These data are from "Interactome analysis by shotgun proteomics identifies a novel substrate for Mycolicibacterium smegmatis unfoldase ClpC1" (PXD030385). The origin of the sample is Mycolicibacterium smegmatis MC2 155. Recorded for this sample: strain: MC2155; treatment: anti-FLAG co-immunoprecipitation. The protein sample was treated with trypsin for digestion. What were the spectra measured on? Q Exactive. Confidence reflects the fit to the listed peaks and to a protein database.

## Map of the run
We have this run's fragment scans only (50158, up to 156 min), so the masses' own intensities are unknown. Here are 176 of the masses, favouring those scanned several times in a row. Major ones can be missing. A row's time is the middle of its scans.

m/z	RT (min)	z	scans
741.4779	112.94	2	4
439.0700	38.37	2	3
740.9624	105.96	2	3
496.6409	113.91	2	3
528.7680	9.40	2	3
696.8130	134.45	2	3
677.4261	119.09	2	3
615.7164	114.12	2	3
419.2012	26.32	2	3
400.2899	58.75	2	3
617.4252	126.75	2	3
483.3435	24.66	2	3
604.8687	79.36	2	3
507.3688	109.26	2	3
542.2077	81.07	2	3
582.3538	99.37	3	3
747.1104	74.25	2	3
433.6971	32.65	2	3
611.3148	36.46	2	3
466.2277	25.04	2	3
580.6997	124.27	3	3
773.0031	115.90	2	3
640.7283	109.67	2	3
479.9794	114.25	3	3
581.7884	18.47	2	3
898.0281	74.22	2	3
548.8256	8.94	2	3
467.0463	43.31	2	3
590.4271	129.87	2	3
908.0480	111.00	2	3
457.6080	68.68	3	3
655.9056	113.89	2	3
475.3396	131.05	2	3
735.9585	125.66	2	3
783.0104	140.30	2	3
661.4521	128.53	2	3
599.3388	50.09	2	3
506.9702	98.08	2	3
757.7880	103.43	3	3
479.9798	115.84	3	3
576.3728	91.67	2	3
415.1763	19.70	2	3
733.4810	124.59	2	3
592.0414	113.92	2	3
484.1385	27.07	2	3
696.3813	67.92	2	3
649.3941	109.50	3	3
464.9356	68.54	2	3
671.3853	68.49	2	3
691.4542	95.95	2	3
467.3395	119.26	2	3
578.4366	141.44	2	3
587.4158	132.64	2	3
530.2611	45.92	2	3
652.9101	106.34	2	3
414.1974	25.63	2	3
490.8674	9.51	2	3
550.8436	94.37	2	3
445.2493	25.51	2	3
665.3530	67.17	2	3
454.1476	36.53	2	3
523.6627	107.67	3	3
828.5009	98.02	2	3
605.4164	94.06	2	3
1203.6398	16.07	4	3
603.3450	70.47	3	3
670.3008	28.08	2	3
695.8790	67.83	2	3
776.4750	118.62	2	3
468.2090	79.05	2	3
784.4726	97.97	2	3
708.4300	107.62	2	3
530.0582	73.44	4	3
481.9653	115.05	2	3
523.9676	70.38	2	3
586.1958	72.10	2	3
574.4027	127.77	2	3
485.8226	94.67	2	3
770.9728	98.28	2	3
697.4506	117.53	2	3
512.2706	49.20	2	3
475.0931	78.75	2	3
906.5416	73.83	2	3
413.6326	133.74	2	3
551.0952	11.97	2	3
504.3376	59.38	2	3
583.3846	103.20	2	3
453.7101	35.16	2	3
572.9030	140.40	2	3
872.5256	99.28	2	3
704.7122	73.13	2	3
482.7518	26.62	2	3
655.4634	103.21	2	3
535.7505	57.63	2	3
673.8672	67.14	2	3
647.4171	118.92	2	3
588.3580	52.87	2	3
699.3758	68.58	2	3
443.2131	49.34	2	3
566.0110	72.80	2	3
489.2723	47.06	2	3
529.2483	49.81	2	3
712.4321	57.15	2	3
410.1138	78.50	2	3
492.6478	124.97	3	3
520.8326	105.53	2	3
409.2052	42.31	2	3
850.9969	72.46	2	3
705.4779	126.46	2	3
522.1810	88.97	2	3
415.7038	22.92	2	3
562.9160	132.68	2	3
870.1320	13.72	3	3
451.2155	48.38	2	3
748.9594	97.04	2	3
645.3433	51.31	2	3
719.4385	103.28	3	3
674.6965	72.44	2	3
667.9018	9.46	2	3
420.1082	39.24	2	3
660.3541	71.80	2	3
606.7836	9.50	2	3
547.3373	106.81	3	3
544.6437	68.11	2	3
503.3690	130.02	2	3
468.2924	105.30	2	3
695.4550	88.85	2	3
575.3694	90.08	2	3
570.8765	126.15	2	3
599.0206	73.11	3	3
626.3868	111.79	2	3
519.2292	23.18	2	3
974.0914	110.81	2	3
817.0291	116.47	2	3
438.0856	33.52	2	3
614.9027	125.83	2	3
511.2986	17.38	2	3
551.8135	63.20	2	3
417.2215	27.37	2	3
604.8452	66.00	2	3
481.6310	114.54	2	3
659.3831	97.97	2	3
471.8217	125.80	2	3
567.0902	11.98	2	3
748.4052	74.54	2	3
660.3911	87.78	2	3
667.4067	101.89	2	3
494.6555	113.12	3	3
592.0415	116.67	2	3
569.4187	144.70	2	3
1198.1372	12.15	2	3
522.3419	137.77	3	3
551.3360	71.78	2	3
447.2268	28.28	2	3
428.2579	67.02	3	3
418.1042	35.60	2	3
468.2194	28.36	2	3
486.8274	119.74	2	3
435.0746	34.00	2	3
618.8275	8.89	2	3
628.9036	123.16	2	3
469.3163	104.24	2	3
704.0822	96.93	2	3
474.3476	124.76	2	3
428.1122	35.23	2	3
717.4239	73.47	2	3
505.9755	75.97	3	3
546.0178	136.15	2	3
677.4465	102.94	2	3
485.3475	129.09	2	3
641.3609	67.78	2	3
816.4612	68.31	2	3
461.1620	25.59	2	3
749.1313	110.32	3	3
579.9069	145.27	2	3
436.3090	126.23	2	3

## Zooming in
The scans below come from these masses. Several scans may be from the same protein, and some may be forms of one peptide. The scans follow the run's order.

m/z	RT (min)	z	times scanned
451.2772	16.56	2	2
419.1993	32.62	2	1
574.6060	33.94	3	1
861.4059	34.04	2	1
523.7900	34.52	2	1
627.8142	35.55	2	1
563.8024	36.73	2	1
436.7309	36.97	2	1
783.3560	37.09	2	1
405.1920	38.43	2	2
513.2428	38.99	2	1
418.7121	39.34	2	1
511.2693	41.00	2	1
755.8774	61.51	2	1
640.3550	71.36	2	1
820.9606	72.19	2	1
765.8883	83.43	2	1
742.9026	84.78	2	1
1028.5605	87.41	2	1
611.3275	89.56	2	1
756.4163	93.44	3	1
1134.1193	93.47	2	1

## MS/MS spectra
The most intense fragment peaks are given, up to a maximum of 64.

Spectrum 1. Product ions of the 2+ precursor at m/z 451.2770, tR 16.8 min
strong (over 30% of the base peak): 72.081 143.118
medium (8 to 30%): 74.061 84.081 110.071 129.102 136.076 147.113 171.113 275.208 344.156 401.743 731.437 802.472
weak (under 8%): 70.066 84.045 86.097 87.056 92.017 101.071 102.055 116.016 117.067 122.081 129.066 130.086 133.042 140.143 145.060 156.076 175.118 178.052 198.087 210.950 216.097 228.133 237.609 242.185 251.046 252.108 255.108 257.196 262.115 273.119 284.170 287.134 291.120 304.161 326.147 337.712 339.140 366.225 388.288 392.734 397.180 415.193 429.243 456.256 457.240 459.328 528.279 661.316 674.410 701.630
Leading candidate: VAGSQALKK (very strong)
Source protein: Elongation factor G (fusA, A4ZHU4)
Peak annotations:
ion	m/z
y1 +K	147.11
y2 +K	275.21
y3 +L	388.29
y4 +A	459.33
y6 +SQ	674.41
y6^2+	337.71
y7 +G	731.44
y7^2+	366.23
y8 +A	802.47
y8^2+	401.74
b2 +VA	171.11
b3 +G	228.13
y1-H2O	129.10
y1-NH3	130.09
y2-H2O	257.20
y8-H2O^2+	392.73
a2	143.12
int GS-CO	117.07
int AG	129.07
int GS	145.06
int SQ-H2O	198.09
int SQ	216.10
int LK	242.19
int GSQ-H2O	255.11
int GSQ	273.12
int SQA	287.13
int AGSQ	344.16
imm(V)	72.08
imm(Q-NH3)	84.05
imm(K-NH3)	84.08
imm(L/I)	86.10
imm(Q)	101.07

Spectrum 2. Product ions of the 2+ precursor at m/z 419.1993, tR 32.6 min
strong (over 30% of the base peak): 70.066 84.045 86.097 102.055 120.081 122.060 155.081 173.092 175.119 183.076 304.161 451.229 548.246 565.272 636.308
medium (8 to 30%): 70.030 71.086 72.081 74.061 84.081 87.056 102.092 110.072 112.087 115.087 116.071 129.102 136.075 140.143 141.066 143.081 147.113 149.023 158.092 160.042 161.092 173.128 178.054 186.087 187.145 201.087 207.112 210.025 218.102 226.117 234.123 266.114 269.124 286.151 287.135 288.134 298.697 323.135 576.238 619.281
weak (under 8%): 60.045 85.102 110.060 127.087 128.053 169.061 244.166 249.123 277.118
Leading candidate: EAANFER with an M+1 precursor (very strong)
Source protein: ESAT-6-like protein EsxB (esxB, A0QNJ5)
Peak annotations:
ion	m/z
y1 +R	175.12
y2 +E	304.16
y3 +F	451.23
y4 +N	565.27
y5 +A	636.31
b2 +EA	201.09
y1-NH3	158.09
y2-H2O	286.15
y2-NH3	287.14
y4-NH3	548.25
y5-NH3	619.28
b2-H2O	183.08
a1	102.06
a2	173.09
imm(E-H2O)	84.05
imm(N)	87.06
imm(R-NH3)	112.09
imm(F)	120.08

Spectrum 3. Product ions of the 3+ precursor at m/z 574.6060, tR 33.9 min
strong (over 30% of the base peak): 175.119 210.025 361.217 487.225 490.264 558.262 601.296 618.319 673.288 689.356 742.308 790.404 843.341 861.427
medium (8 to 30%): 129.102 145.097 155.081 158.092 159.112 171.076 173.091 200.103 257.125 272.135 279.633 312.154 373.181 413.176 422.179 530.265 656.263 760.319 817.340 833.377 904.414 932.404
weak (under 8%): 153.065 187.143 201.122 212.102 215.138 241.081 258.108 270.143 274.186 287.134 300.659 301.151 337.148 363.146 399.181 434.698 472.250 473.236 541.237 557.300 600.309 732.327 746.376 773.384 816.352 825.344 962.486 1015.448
Leading candidate: RDTNADSTATAQESVR (very strong)
Source protein: PhoH-like protein (MSMEG_4497, A0R0T1)
Peak annotations:
ion	m/z
y1 +R	175.12
y2 +V	274.19
y3 +S	361.22
y4 +E	490.26
y5 +Q	618.32
y6 +A	689.36
y7 +T	790.40
y9 +TA	962.49
b2 +RD	272.14
b3 +T	373.18
b4 +N	487.23
b5 +A	558.26
b5^2+	279.63
b6 +D	673.29
b6^2+	337.15
b7 +S	760.32
b9 +TA	932.40
y1-NH3	158.09
y4-H2O	472.25
y4-NH3	473.24
y5-H2O	600.31
y5-NH3	601.30
y5-H2O^2+	300.66
y5-NH3^2+	301.15
y7-NH3	773.38
b5-NH3	541.24
b6-NH3	656.26
b7-H2O	742.31
b8-H2O^2+	422.18
b10-H2O	1015.45
a5	530.27
a7	732.33
a9	904.41
int TA-CO	145.10
int TA-H2O	155.08
int TA	173.09
int AQ	200.10
int QE	258.11
int TNA	287.13

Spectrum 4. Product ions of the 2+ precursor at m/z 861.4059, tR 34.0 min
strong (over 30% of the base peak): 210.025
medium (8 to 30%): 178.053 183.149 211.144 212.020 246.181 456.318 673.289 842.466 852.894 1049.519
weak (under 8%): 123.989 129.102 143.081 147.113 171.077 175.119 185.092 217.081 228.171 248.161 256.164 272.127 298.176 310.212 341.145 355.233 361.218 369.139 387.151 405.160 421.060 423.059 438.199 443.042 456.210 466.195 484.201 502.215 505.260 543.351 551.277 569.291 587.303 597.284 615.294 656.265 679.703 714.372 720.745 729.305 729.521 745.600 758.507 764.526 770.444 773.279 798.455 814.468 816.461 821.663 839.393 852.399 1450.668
The same neutral mass as scan 3, in a different charge state and at about the same time. Shared peaks include scan 3's b6, y1 and y3.
Leading candidate: RDTNADSTATAQESVR (weak)
Source protein: PhoH-like protein (MSMEG_4497, A0R0T1), if the peptide is right
Peak annotations:
ion	m/z
y1 +R	175.12
y3 +SV	361.22
y10	1049.52
y14	1450.67
b6	673.29
b6-NH3	656.27
prec-H2O^2+	852.40
prec-NH3^2+	852.89

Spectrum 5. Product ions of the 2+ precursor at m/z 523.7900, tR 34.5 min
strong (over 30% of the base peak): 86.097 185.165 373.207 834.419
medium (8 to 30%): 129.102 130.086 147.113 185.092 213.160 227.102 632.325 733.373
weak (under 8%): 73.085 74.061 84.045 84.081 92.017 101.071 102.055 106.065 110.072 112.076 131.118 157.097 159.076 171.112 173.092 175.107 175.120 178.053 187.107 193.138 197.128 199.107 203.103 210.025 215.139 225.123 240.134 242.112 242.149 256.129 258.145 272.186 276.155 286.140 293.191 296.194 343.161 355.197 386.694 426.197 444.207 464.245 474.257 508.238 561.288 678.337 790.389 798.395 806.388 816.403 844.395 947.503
Leading candidate: VITTASTPEK (very strong)
Source protein: Quinone oxidoreductase (MSMEG_3106, A0QWY3)
Peak annotations:
ion	m/z
y1 +K	147.11
y2 +E	276.16
y3 +P	373.21
y4 +T	474.26
y5 +S	561.29
y6 +A	632.33
y7 +T	733.37
y8 +T	834.42
y9 +I	947.50
b2 +VI	213.16
y1-H2O	129.10
y1-NH3	130.09
y2-H2O	258.15
y3-H2O	355.20
y8-H2O	816.40
b3-H2O	296.19
a2	185.17
int AS	159.08
int TP-CO	171.11
int TA	173.09
int TT-CO	175.11
int TT-H2O	185.09
int IT-H2O	197.13
int TP	199.11
int TT	203.10
int IT	215.14
int PE	227.10
int STP	286.14
imm(T)	74.06
imm(E-H2O)	84.05
imm(K-NH3)	84.08
imm(L/I)	86.10
imm(E)	102.06

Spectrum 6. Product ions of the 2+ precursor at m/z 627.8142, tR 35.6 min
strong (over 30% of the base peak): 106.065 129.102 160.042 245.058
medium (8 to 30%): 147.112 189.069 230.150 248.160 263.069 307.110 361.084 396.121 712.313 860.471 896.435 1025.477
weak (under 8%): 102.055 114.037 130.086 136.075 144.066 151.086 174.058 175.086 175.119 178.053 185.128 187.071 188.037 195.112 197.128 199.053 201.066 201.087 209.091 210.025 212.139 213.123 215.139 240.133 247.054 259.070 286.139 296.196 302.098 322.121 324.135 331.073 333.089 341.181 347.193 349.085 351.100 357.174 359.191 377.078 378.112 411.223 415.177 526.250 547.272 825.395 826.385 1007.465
Leading candidate: TKEALGEDYTK (very strong)
Source protein: Ribosomal RNA small subunit methyltransferase A (ksgA, A0R3D9)
Peak annotations:
ion	m/z
y1 +K	147.11
y2 +T	248.16
y3 +Y	411.22
y4 +D	526.25
y6 +GE	712.31
y7 +L	825.40
y8 +A	896.44
y9 +E	1025.48
b2 +TK	230.15
b3 +E	359.19
b9	1007.47
y1-H2O	129.10
y1-NH3	130.09
b2-H2O	212.14
b2-NH3	213.12
b3-H2O	341.18
b8-H2O	826.39
imm(E)	102.06
imm(Y)	136.08

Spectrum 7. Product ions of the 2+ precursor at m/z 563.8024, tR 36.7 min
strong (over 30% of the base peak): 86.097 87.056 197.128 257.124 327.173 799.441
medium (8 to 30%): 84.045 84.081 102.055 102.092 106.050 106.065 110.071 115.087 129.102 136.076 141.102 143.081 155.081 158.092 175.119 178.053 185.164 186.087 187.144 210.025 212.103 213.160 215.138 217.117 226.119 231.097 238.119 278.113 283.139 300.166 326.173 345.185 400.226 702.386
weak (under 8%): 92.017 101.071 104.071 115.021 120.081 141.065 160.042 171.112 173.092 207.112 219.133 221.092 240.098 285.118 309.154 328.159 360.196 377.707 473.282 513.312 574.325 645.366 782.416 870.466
Leading candidate: AANAPGATLGQR (very strong)
Source protein: Conserved hypothetical alanine rich protein (MSMEI_0053, I7F4G7)
Peak annotations:
ion	m/z
y1 +R	175.12
y3 +GQ	360.20
y4 +L	473.28
y5 +T	574.33
y6 +A	645.37
y7 +G	702.39
y8 +P	799.44
y8^2+	400.23
y9 +A	870.47
b2 +AA	143.08
b3 +N	257.12
b4 +A	328.16
y1-NH3	158.09
y8-NH3	782.42
b3-NH3	240.10
a2	115.09
a4	300.17
int PG	155.08
int LG	171.11
int AT	173.09
int AN	186.09
int TL-CO	187.14
int TL-H2O	197.13
int TL	215.14
int APG	226.12
int NAP	283.14
imm(Q-NH3)	84.05
imm(L/I)	86.10
imm(N)	87.06
imm(Q)	101.07

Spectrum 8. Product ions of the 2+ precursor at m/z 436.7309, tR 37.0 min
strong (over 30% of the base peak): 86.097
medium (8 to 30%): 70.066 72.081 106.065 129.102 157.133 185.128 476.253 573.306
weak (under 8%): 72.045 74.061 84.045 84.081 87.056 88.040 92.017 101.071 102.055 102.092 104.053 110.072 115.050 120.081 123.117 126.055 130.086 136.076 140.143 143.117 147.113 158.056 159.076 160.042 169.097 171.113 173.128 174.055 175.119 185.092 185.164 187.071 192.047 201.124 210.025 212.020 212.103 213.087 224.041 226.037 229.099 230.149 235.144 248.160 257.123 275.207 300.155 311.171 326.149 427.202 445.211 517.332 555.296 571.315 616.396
Leading candidate: LADPPMTK (strong)
Source protein: Probable cell division protein WhiA (whiA, A0QWV9)
Peak annotations:
ion	m/z
y1 +K	147.11
y2 +T	248.16
y4 +PM	476.25
y5 +P	573.31
b2 +LA	185.13
b3 +D	300.16
y1-H2O	129.10
y1-NH3	130.09
y2-H2O	230.15
y5-H2O	555.30
a2	157.13
int AD-CO	159.08
int DP-CO	185.09
int AD	187.07
int DP	213.09
int PM	229.10
int PPMT	427.20
imm(P)	70.07
imm(T)	74.06
imm(K-NH3)	84.08
imm(L/I)	86.10
imm(D)	88.04
imm(M)	104.05

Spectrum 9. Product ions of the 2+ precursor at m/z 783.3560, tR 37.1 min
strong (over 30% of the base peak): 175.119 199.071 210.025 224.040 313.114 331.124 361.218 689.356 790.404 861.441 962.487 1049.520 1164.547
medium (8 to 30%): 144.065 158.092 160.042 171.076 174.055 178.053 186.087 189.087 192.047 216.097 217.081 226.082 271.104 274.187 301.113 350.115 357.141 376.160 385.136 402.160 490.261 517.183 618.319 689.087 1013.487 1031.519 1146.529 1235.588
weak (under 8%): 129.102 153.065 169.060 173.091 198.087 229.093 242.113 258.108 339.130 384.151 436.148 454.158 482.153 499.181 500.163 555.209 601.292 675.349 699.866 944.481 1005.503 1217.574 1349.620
Against scan 3, this peptide measures about 156.10 Da lighter. The peaks in common include scan 3's y1, y2, y3, y4, y5, y6, y7 and y9. Shifted by that mass: that scan's b3 to 217.08 (b2 here), b4 to 331.12 (b3 here), b5 to 402.16 (b4 here), b6 to 517.18 (b5 here).
Leading candidate: DTNADSTATAQESVR (very strong)
Source protein: PhoH-like protein (MSMEG_4497, A0R0T1)
Peak annotations:
ion	m/z
y1 +R	175.12
y2 +V	274.19
y3 +S	361.22
y4 +E	490.26
y5 +Q	618.32
y6 +A	689.36
y7 +T	790.40
y8 +A	861.44
y9 +T	962.49
y10 +S	1049.52
y11 +D	1164.55
y12 +A	1235.59
y13 +N	1349.62
b2 +DT	217.08
b3 +N	331.12
b4 +A	402.16
b5 +D	517.18
y1-NH3	158.09
y5-NH3	601.29
y9-H2O	944.48
y10-H2O	1031.52
y11-H2O	1146.53
y12-H2O	1217.57
b2-H2O	199.07
b3-H2O	313.11
b4-H2O	384.15
b4-NH3	385.14
b5-H2O	499.18
b5-NH3	500.16
a2	189.09
int TA	173.09
int NA	186.09
int TN-H2O	198.09
int TN	216.10
int QE	258.11
int NAD	301.11

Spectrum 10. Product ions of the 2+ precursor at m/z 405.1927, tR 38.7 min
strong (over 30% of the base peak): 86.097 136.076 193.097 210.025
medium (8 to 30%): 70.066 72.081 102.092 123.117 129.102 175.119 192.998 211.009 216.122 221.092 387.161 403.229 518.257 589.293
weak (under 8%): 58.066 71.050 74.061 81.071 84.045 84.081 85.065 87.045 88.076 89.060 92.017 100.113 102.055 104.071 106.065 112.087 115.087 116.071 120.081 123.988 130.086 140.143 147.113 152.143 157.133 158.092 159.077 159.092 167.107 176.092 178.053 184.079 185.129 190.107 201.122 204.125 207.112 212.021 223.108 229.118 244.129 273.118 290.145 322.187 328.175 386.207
Leading candidate: GYADLDR (strong)
Source protein: Extracellular solute-binding protein, family protein 5, putative (MSMEG_0643, A0QQ65)
Peak annotations:
ion	m/z
y1 +R	175.12
y2 +D	290.15
y3 +L	403.23
y4 +D	518.26
y5 +A	589.29
b2 +GY	221.09
y1-NH3	158.09
y2-NH3	273.12
y3-NH3	386.21
a2	193.10
int DL-CO	201.12
int DL	229.12
imm(L/I)	86.10
imm(R-NH3)	112.09
imm(Y)	136.08

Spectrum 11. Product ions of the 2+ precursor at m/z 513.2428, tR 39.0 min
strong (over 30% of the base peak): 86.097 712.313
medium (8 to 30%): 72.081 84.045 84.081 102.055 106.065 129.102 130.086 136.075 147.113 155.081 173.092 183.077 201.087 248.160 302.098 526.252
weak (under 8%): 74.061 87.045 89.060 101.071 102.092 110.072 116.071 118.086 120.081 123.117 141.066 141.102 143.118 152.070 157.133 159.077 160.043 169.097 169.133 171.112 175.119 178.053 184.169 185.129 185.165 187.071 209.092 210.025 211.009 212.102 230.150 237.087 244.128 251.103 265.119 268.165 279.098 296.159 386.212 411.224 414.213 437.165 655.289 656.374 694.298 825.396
Compared with scan 6, this peptide measures about 229.14 Da lighter. Shared peaks include that scan's y1, y2, y3, y4, y6 and y7.
Leading candidate: EALGEDYTK (very strong)
Source protein: Ribosomal RNA small subunit methyltransferase A (ksgA, A0R3D9)
Peak annotations:
ion	m/z
y1 +K	147.11
y2 +T	248.16
y3 +Y	411.22
y4 +D	526.25
y5 +E	655.29
y6 +G	712.31
y7 +L	825.40
b2 +EA	201.09
y1-H2O	129.10
y1-NH3	130.09
y2-H2O	230.15
y6-H2O	694.30
b2-H2O	183.08
b3-H2O	296.16
a1	102.06
a2	173.09
int LG-CO	143.12
int AL-CO	157.13
int GE-CO	159.08
int LG	171.11
int AL	185.13
int GE	187.07
int DY-CO	251.10
int YT	265.12
int DY	279.10
int GED	302.10
imm(T)	74.06
imm(E-H2O)	84.05
imm(K-NH3)	84.08
imm(L/I)	86.10
imm(Y)	136.08

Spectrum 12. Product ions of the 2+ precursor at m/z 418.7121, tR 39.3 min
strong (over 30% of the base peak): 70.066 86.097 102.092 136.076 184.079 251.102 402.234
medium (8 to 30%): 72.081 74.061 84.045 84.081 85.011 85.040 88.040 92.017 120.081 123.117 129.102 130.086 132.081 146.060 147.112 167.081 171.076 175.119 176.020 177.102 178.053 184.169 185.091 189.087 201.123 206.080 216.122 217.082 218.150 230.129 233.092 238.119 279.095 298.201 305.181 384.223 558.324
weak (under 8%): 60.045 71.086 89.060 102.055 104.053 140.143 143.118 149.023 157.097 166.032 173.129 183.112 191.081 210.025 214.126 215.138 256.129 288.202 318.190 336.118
Leading candidate: DYGVPSAK (very strong)
Source protein: Ribosomal RNA small subunit methyltransferase A (ksgA, A0R3D9)
Peak annotations:
ion	m/z
y1 +K	147.11
y2 +A	218.15
y3 +S	305.18
y4 +P	402.23
y6 +GV	558.32
b2 +DY	279.10
b3 +G	336.12
y1-H2O	129.10
y1-NH3	130.09
y2-NH3	201.12
y4-H2O	384.22
a1	88.04
a2	251.10
int PSA-H2O	238.12
int PSA	256.13
imm(S)	60.05
imm(P)	70.07
imm(V)	72.08
imm(K-NH3)	84.08
imm(Y)	136.08

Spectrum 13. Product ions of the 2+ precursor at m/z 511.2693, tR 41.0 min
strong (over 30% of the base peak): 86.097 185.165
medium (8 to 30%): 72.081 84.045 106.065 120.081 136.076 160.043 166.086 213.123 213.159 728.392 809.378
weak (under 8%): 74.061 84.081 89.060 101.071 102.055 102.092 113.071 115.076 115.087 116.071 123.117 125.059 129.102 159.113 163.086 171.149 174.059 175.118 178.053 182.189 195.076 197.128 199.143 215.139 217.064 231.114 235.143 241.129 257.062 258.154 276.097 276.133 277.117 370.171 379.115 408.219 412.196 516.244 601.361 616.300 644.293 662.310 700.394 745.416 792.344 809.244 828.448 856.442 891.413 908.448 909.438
Leading candidate: IVTREEQF (strong)
Source protein: Large ribosomal subunit protein uL16 (rplP, A0QSD8)
Peak annotations:
ion	m/z
y1 +F	166.09
y6	809.38
y7 +V	908.45
b2 +IV	213.16
b6	728.39
b7 +Q	856.44
y2-H2O	276.13
y2-NH3	277.12
y6-NH3	792.34
y7-NH3	891.41
a2	185.17
a6	700.39
int TR	258.15
imm(V)	72.08
imm(T)	74.06
imm(E-H2O)	84.05
imm(L/I)	86.10
imm(Q)	101.07
imm(E)	102.06
imm(F)	120.08

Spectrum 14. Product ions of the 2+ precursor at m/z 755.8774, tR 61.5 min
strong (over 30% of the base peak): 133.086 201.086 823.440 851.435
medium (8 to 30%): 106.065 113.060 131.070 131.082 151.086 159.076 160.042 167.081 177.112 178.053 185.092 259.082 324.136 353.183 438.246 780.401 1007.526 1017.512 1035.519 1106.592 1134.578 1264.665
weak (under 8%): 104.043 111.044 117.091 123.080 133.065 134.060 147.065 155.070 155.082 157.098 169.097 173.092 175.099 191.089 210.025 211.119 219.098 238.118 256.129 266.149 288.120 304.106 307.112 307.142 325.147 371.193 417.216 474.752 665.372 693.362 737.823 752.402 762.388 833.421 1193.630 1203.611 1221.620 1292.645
Leading candidate: [Gln->pyro-Glu]-QVARPSASAPSVSAEA (very strong)
Source protein: Ribosomal RNA small subunit methyltransferase A (ksgA, A0R3D9)
Peak annotations:
ion	m/z
y2 +EA	219.10
b4	438.25
b7 +PSA	693.36
b8 +S	780.40
b9 +A	851.44
b10^2+ +P	474.75
b11 +S	1035.52
b12 +V	1134.58
b13 +S	1221.62
b14 +A	1292.65
y2-H2O	201.09
b8-H2O	762.39
b9-H2O	833.42
b9-H2O^2+	417.22
b11-H2O	1017.51
b13-H2O	1203.61
a7	665.37
a8	752.40
a9	823.44
a11	1007.53
a12	1106.59
a13	1193.63
a14	1264.67
int PSA-H2O	238.12
int PSA	256.13
int SAE	288.12
int PSVS	371.19

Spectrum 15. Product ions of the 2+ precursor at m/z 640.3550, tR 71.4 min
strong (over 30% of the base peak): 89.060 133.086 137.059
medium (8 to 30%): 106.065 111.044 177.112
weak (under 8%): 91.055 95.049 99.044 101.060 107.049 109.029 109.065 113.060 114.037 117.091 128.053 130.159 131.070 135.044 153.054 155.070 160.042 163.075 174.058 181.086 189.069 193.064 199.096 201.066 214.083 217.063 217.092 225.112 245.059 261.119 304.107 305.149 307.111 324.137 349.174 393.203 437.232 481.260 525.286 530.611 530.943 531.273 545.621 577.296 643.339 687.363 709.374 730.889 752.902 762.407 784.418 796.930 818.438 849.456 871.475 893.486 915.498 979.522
Leading candidate: no confident match

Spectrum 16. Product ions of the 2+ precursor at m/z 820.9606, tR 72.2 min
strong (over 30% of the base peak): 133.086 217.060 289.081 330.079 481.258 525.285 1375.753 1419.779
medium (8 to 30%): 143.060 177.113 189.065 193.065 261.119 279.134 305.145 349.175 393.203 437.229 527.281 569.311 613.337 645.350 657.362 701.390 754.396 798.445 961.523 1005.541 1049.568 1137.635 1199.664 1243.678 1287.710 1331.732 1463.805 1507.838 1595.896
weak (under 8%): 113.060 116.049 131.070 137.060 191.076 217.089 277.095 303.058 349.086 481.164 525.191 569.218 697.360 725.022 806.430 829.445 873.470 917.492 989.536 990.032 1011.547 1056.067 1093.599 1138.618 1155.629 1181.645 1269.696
Leading candidate: unknown

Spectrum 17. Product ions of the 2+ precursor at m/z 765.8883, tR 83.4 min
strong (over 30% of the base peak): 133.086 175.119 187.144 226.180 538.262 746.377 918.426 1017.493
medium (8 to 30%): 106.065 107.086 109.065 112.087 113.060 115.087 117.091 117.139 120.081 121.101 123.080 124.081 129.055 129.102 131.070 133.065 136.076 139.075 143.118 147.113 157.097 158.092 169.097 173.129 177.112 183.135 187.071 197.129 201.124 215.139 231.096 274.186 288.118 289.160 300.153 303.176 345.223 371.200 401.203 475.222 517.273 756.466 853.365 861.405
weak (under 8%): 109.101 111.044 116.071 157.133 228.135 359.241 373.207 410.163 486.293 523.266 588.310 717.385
Leading candidate: LTEGLVGN[Deamidated]GTIGEGGR (very strong)
Source protein: 3-oxoacyl-acyl-carrier protein reductase FabG4 (fabG4, I7G1P3)
Peak annotations:
ion	m/z
y1 +R	175.12
y3 +GG	289.16
y5 +GE	475.22
y6 +I	588.31
y8 +GT	746.38
y9 +N[Deamidated]	861.41
y10 +G	918.43
y11 +V	1017.49
b2 +LT	215.14
b4 +EG	401.20
y1-NH3	158.09
b2-H2O	197.13
a2	187.14
a4	373.21
int TEG	288.12
int EGL	300.15
imm(R-NH3)	112.09

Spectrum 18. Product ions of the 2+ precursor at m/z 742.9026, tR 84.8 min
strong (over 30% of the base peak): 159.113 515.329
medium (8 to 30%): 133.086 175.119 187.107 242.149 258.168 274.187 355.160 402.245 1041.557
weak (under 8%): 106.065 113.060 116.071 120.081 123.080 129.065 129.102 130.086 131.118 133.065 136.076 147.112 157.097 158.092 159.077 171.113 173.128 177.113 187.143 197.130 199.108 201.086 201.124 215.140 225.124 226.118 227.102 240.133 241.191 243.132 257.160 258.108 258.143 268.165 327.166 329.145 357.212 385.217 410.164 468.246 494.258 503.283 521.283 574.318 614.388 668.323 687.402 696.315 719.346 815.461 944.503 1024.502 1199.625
Leading candidate: SVVGTPEQIAEQVK (very strong)
Source protein: Luciferase-like oxidoreductase (MSMEI_3535, I7FMR4)
Peak annotations:
ion	m/z
y1 +K	147.11
y4 +EQV	503.28
y5 +A	574.32
y6 +I	687.40
y7 +Q	815.46
y8 +E	944.50
y9 +P	1041.56
y9^2+	521.28
y11 +GT	1199.63
b2 +SV	187.11
y1-H2O	129.10
y1-NH3	130.09
y3-NH3	357.21
b3-H2O	268.17
a2	159.11
int VGT-H2O	240.13
int VGT	258.14
int AEQ	329.15
int PEQ	355.16
int PEQI	468.25
int PEQIAE	668.32

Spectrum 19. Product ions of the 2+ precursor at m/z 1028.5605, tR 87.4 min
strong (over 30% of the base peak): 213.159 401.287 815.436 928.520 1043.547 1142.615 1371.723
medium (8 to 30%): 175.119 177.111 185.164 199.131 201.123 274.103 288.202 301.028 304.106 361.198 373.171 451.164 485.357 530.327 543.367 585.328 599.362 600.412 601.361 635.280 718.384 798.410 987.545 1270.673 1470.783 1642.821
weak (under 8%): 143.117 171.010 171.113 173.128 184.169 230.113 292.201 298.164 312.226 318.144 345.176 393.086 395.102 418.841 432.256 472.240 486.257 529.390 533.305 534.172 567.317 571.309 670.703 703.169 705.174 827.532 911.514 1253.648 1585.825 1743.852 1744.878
Leading candidate: IVVTGDVTQVDLPGGATSGLR with an M+1 precursor (very strong)
Source protein: PhoH-like protein (MSMEG_4497, A0R0T1)
Peak annotations:
ion	m/z
y1 +R	175.12
y2 +L	288.20
y4 +SG	432.26
y5 +T	533.31
y8 +GGA	718.38
y9 +P	815.44
y10 +L	928.52
y11 +D	1043.55
y12 +V	1142.62
y13 +Q	1270.67
y14 +T	1371.72
y15 +V	1470.78
y16 +D	1585.83
b2 +IV	213.16
b3 +V	312.23
b6 +TGD	585.33
y9-NH3	798.41
y13-NH3	1253.65
b6-H2O	567.32
a2	185.16
int GL-CO	143.12
int GL	171.11
int VT-CO	173.13
int VT	201.12
int TQ	230.11
int TGD	274.10
int VTGD	373.17

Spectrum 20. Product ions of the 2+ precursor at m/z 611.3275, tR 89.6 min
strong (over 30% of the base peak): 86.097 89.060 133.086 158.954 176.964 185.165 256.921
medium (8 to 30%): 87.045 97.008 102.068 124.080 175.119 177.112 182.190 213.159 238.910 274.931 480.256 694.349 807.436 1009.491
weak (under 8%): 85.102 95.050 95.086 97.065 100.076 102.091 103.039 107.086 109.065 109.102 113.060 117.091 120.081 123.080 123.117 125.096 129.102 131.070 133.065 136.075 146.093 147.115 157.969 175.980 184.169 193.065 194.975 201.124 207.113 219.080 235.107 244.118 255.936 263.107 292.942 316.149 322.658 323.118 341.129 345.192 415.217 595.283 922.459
Leading candidate: LVSDIVDAYAR (very strong)
Source protein: PhoH-like protein (MSMEG_4497, A0R0T1)
Peak annotations:
ion	m/z
y1 +R	175.12
y4 +AYA	480.26
y5 +D	595.28
y6 +V	694.35
y7 +I	807.44
y8 +D	922.46
y9 +S	1009.49
b2 +LV	213.16
b4 +SD	415.22
a2	185.17
int SDI	316.15
imm(L/I)	86.10
imm(Y)	136.08

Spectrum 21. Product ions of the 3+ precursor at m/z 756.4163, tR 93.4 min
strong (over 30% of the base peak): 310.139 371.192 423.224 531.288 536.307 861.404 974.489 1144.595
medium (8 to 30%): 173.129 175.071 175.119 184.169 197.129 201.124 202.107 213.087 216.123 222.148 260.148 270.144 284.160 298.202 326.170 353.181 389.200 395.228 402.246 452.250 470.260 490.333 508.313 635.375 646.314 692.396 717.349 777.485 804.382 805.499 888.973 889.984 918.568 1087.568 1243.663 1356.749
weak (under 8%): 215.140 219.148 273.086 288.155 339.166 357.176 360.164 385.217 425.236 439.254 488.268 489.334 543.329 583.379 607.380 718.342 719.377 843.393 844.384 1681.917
Leading candidate: SSITVPPDIIVGLLGSADENLR with an M+1 precursor (very strong)
Source protein: PhoH-like protein (MSMEG_4497, A0R0T1)
Peak annotations:
ion	m/z
y1 +R	175.12
y3 +NL	402.25
y4 +E	531.29
y5 +D	646.31
y6 +A	717.35
y7 +S	804.38
y8 +G	861.40
y9 +L	974.49
y10 +L	1087.57
y11 +G	1144.60
y12 +V	1243.66
y13 +I	1356.75
y16 +PDI	1681.92
y17^2+ +P	889.98
b2 +SS	175.07
b3 +I	288.16
b4 +T	389.20
b5 +V	488.27
y3-NH3	385.22
y8-H2O	843.39
y8-NH3	844.38
b3-H2O	270.14
b4-H2O	371.19
b5-H2O	470.26
int SI-CO	173.13
int VP	197.13
int SI	201.12
int PD	213.09
int IT	215.14
int PPD	310.14
int PDI	326.17
int ENL-H2O	339.17
int ENL	357.18
int TVPP	395.23
int PPDI	423.22
int PDII	439.25
int PPDII	536.31
int PPDIIV	635.38

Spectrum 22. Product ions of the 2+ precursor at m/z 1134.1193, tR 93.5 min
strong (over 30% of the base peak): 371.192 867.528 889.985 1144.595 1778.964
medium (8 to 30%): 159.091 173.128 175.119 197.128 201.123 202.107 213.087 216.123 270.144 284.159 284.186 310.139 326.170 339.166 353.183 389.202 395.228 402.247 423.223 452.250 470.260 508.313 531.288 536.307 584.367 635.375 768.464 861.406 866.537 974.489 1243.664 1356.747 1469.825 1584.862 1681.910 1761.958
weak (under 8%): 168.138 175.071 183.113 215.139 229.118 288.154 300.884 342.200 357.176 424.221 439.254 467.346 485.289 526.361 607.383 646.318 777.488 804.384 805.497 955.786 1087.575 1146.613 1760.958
Leading candidate: SSITVPPDIIVGLLGSADENLR with an M+1 precursor (very strong)
Source protein: PhoH-like protein (MSMEG_4497, A0R0T1)
Peak annotations:
ion	m/z
y1 +R	175.12
y3 +NL	402.25
y4 +E	531.29
y5 +D	646.32
y7 +SA	804.38
y8 +G	861.41
y9 +L	974.49
y10 +L	1087.58
y11 +G	1144.60
y12 +V	1243.66
y13 +I	1356.75
y14 +I	1469.83
y15 +D	1584.86
y16 +P	1681.91
y17 +P	1778.96
y17^2+	889.99
b2 +SS	175.07
b3 +I	288.15
b4 +T	389.20
y17-H2O	1760.96
b3-H2O	270.14
b4-H2O	371.19
b5-H2O	470.26
int SI-CO	173.13
int SI-H2O	183.11
int VP	197.13
int SI	201.12
int PD	213.09
int IT	215.14
int DI	229.12
int PPD	310.14
int PDI	326.17
int ENL-H2O	339.17
int DII	342.20
int ENL	357.18
int TVPP	395.23
int PPDI	423.22
int PDII	439.25
int PPDII	536.31
int PPDIIV	635.38
y17-H2O iso1	1761.96

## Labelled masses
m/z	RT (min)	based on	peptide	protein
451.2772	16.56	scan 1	VAGSQALKK	fusA
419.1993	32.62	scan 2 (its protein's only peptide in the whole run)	EAANFER with an M+1 precursor	esxB (rests on one peptide)
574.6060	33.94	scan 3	RDTNADSTATAQESVR	PhoH-like protein (A0R0T1)
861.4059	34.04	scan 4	RDTNADSTATAQESVR (uncertain)	PhoH-like protein (A0R0T1), if the peptide is right
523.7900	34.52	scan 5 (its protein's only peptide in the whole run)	VITTASTPEK	Quinone oxidoreductase (A0QWY3) (rests on one peptide)
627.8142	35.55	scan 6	TKEALGEDYTK	ksgA
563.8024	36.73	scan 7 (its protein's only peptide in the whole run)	AANAPGATLGQR	Conserved hypothetical alanine rich protein (I7F4G7) (rests on one peptide)
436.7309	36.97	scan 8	LADPPMTK	whiA
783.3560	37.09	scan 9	DTNADSTATAQESVR	PhoH-like protein (A0R0T1)
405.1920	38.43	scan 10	GYADLDR	Extracellular solute-binding protein, family protein 5, putative (A0QQ65)
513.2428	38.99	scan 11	EALGEDYTK	ksgA
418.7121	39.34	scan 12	DYGVPSAK	ksgA
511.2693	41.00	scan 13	IVTREEQF	rplP
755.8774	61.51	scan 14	[Gln->pyro-Glu]-QVARPSASAPSVSAEA	ksgA
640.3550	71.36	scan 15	unknown	-
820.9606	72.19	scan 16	unknown	-
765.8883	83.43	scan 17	LTEGLVGN[Deamidated]GTIGEGGR	fabG4
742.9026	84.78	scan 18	SVVGTPEQIAEQVK	Luciferase-like oxidoreductase (I7FMR4)
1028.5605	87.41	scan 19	IVVTGDVTQVDLPGGATSGLR with an M+1 precursor	PhoH-like protein (A0R0T1)
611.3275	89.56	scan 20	LVSDIVDAYAR	PhoH-like protein (A0R0T1)
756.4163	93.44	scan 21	SSITVPPDIIVGLLGSADENLR with an M+1 precursor	PhoH-like protein (A0R0T1)
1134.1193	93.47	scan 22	SSITVPPDIIVGLLGSADENLR with an M+1 precursor	PhoH-like protein (A0R0T1)

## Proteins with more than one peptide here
- Scans 3, 9, 19, 20, 21 and 22: 5 peptides of PhoH-like protein (MSMEG_4497, A0R0T1). These scans cover residues 4-41, 270-290 and 317-327 of its 348 residues. Scan 4 may belong here too.
- Scans 6, 11, 12 and 14: 4 peptides of Ribosomal RNA small subunit methyltransferase A (ksgA, A0R3D9). These scans cover residues 156-163 and 271-297 of its 297 residues.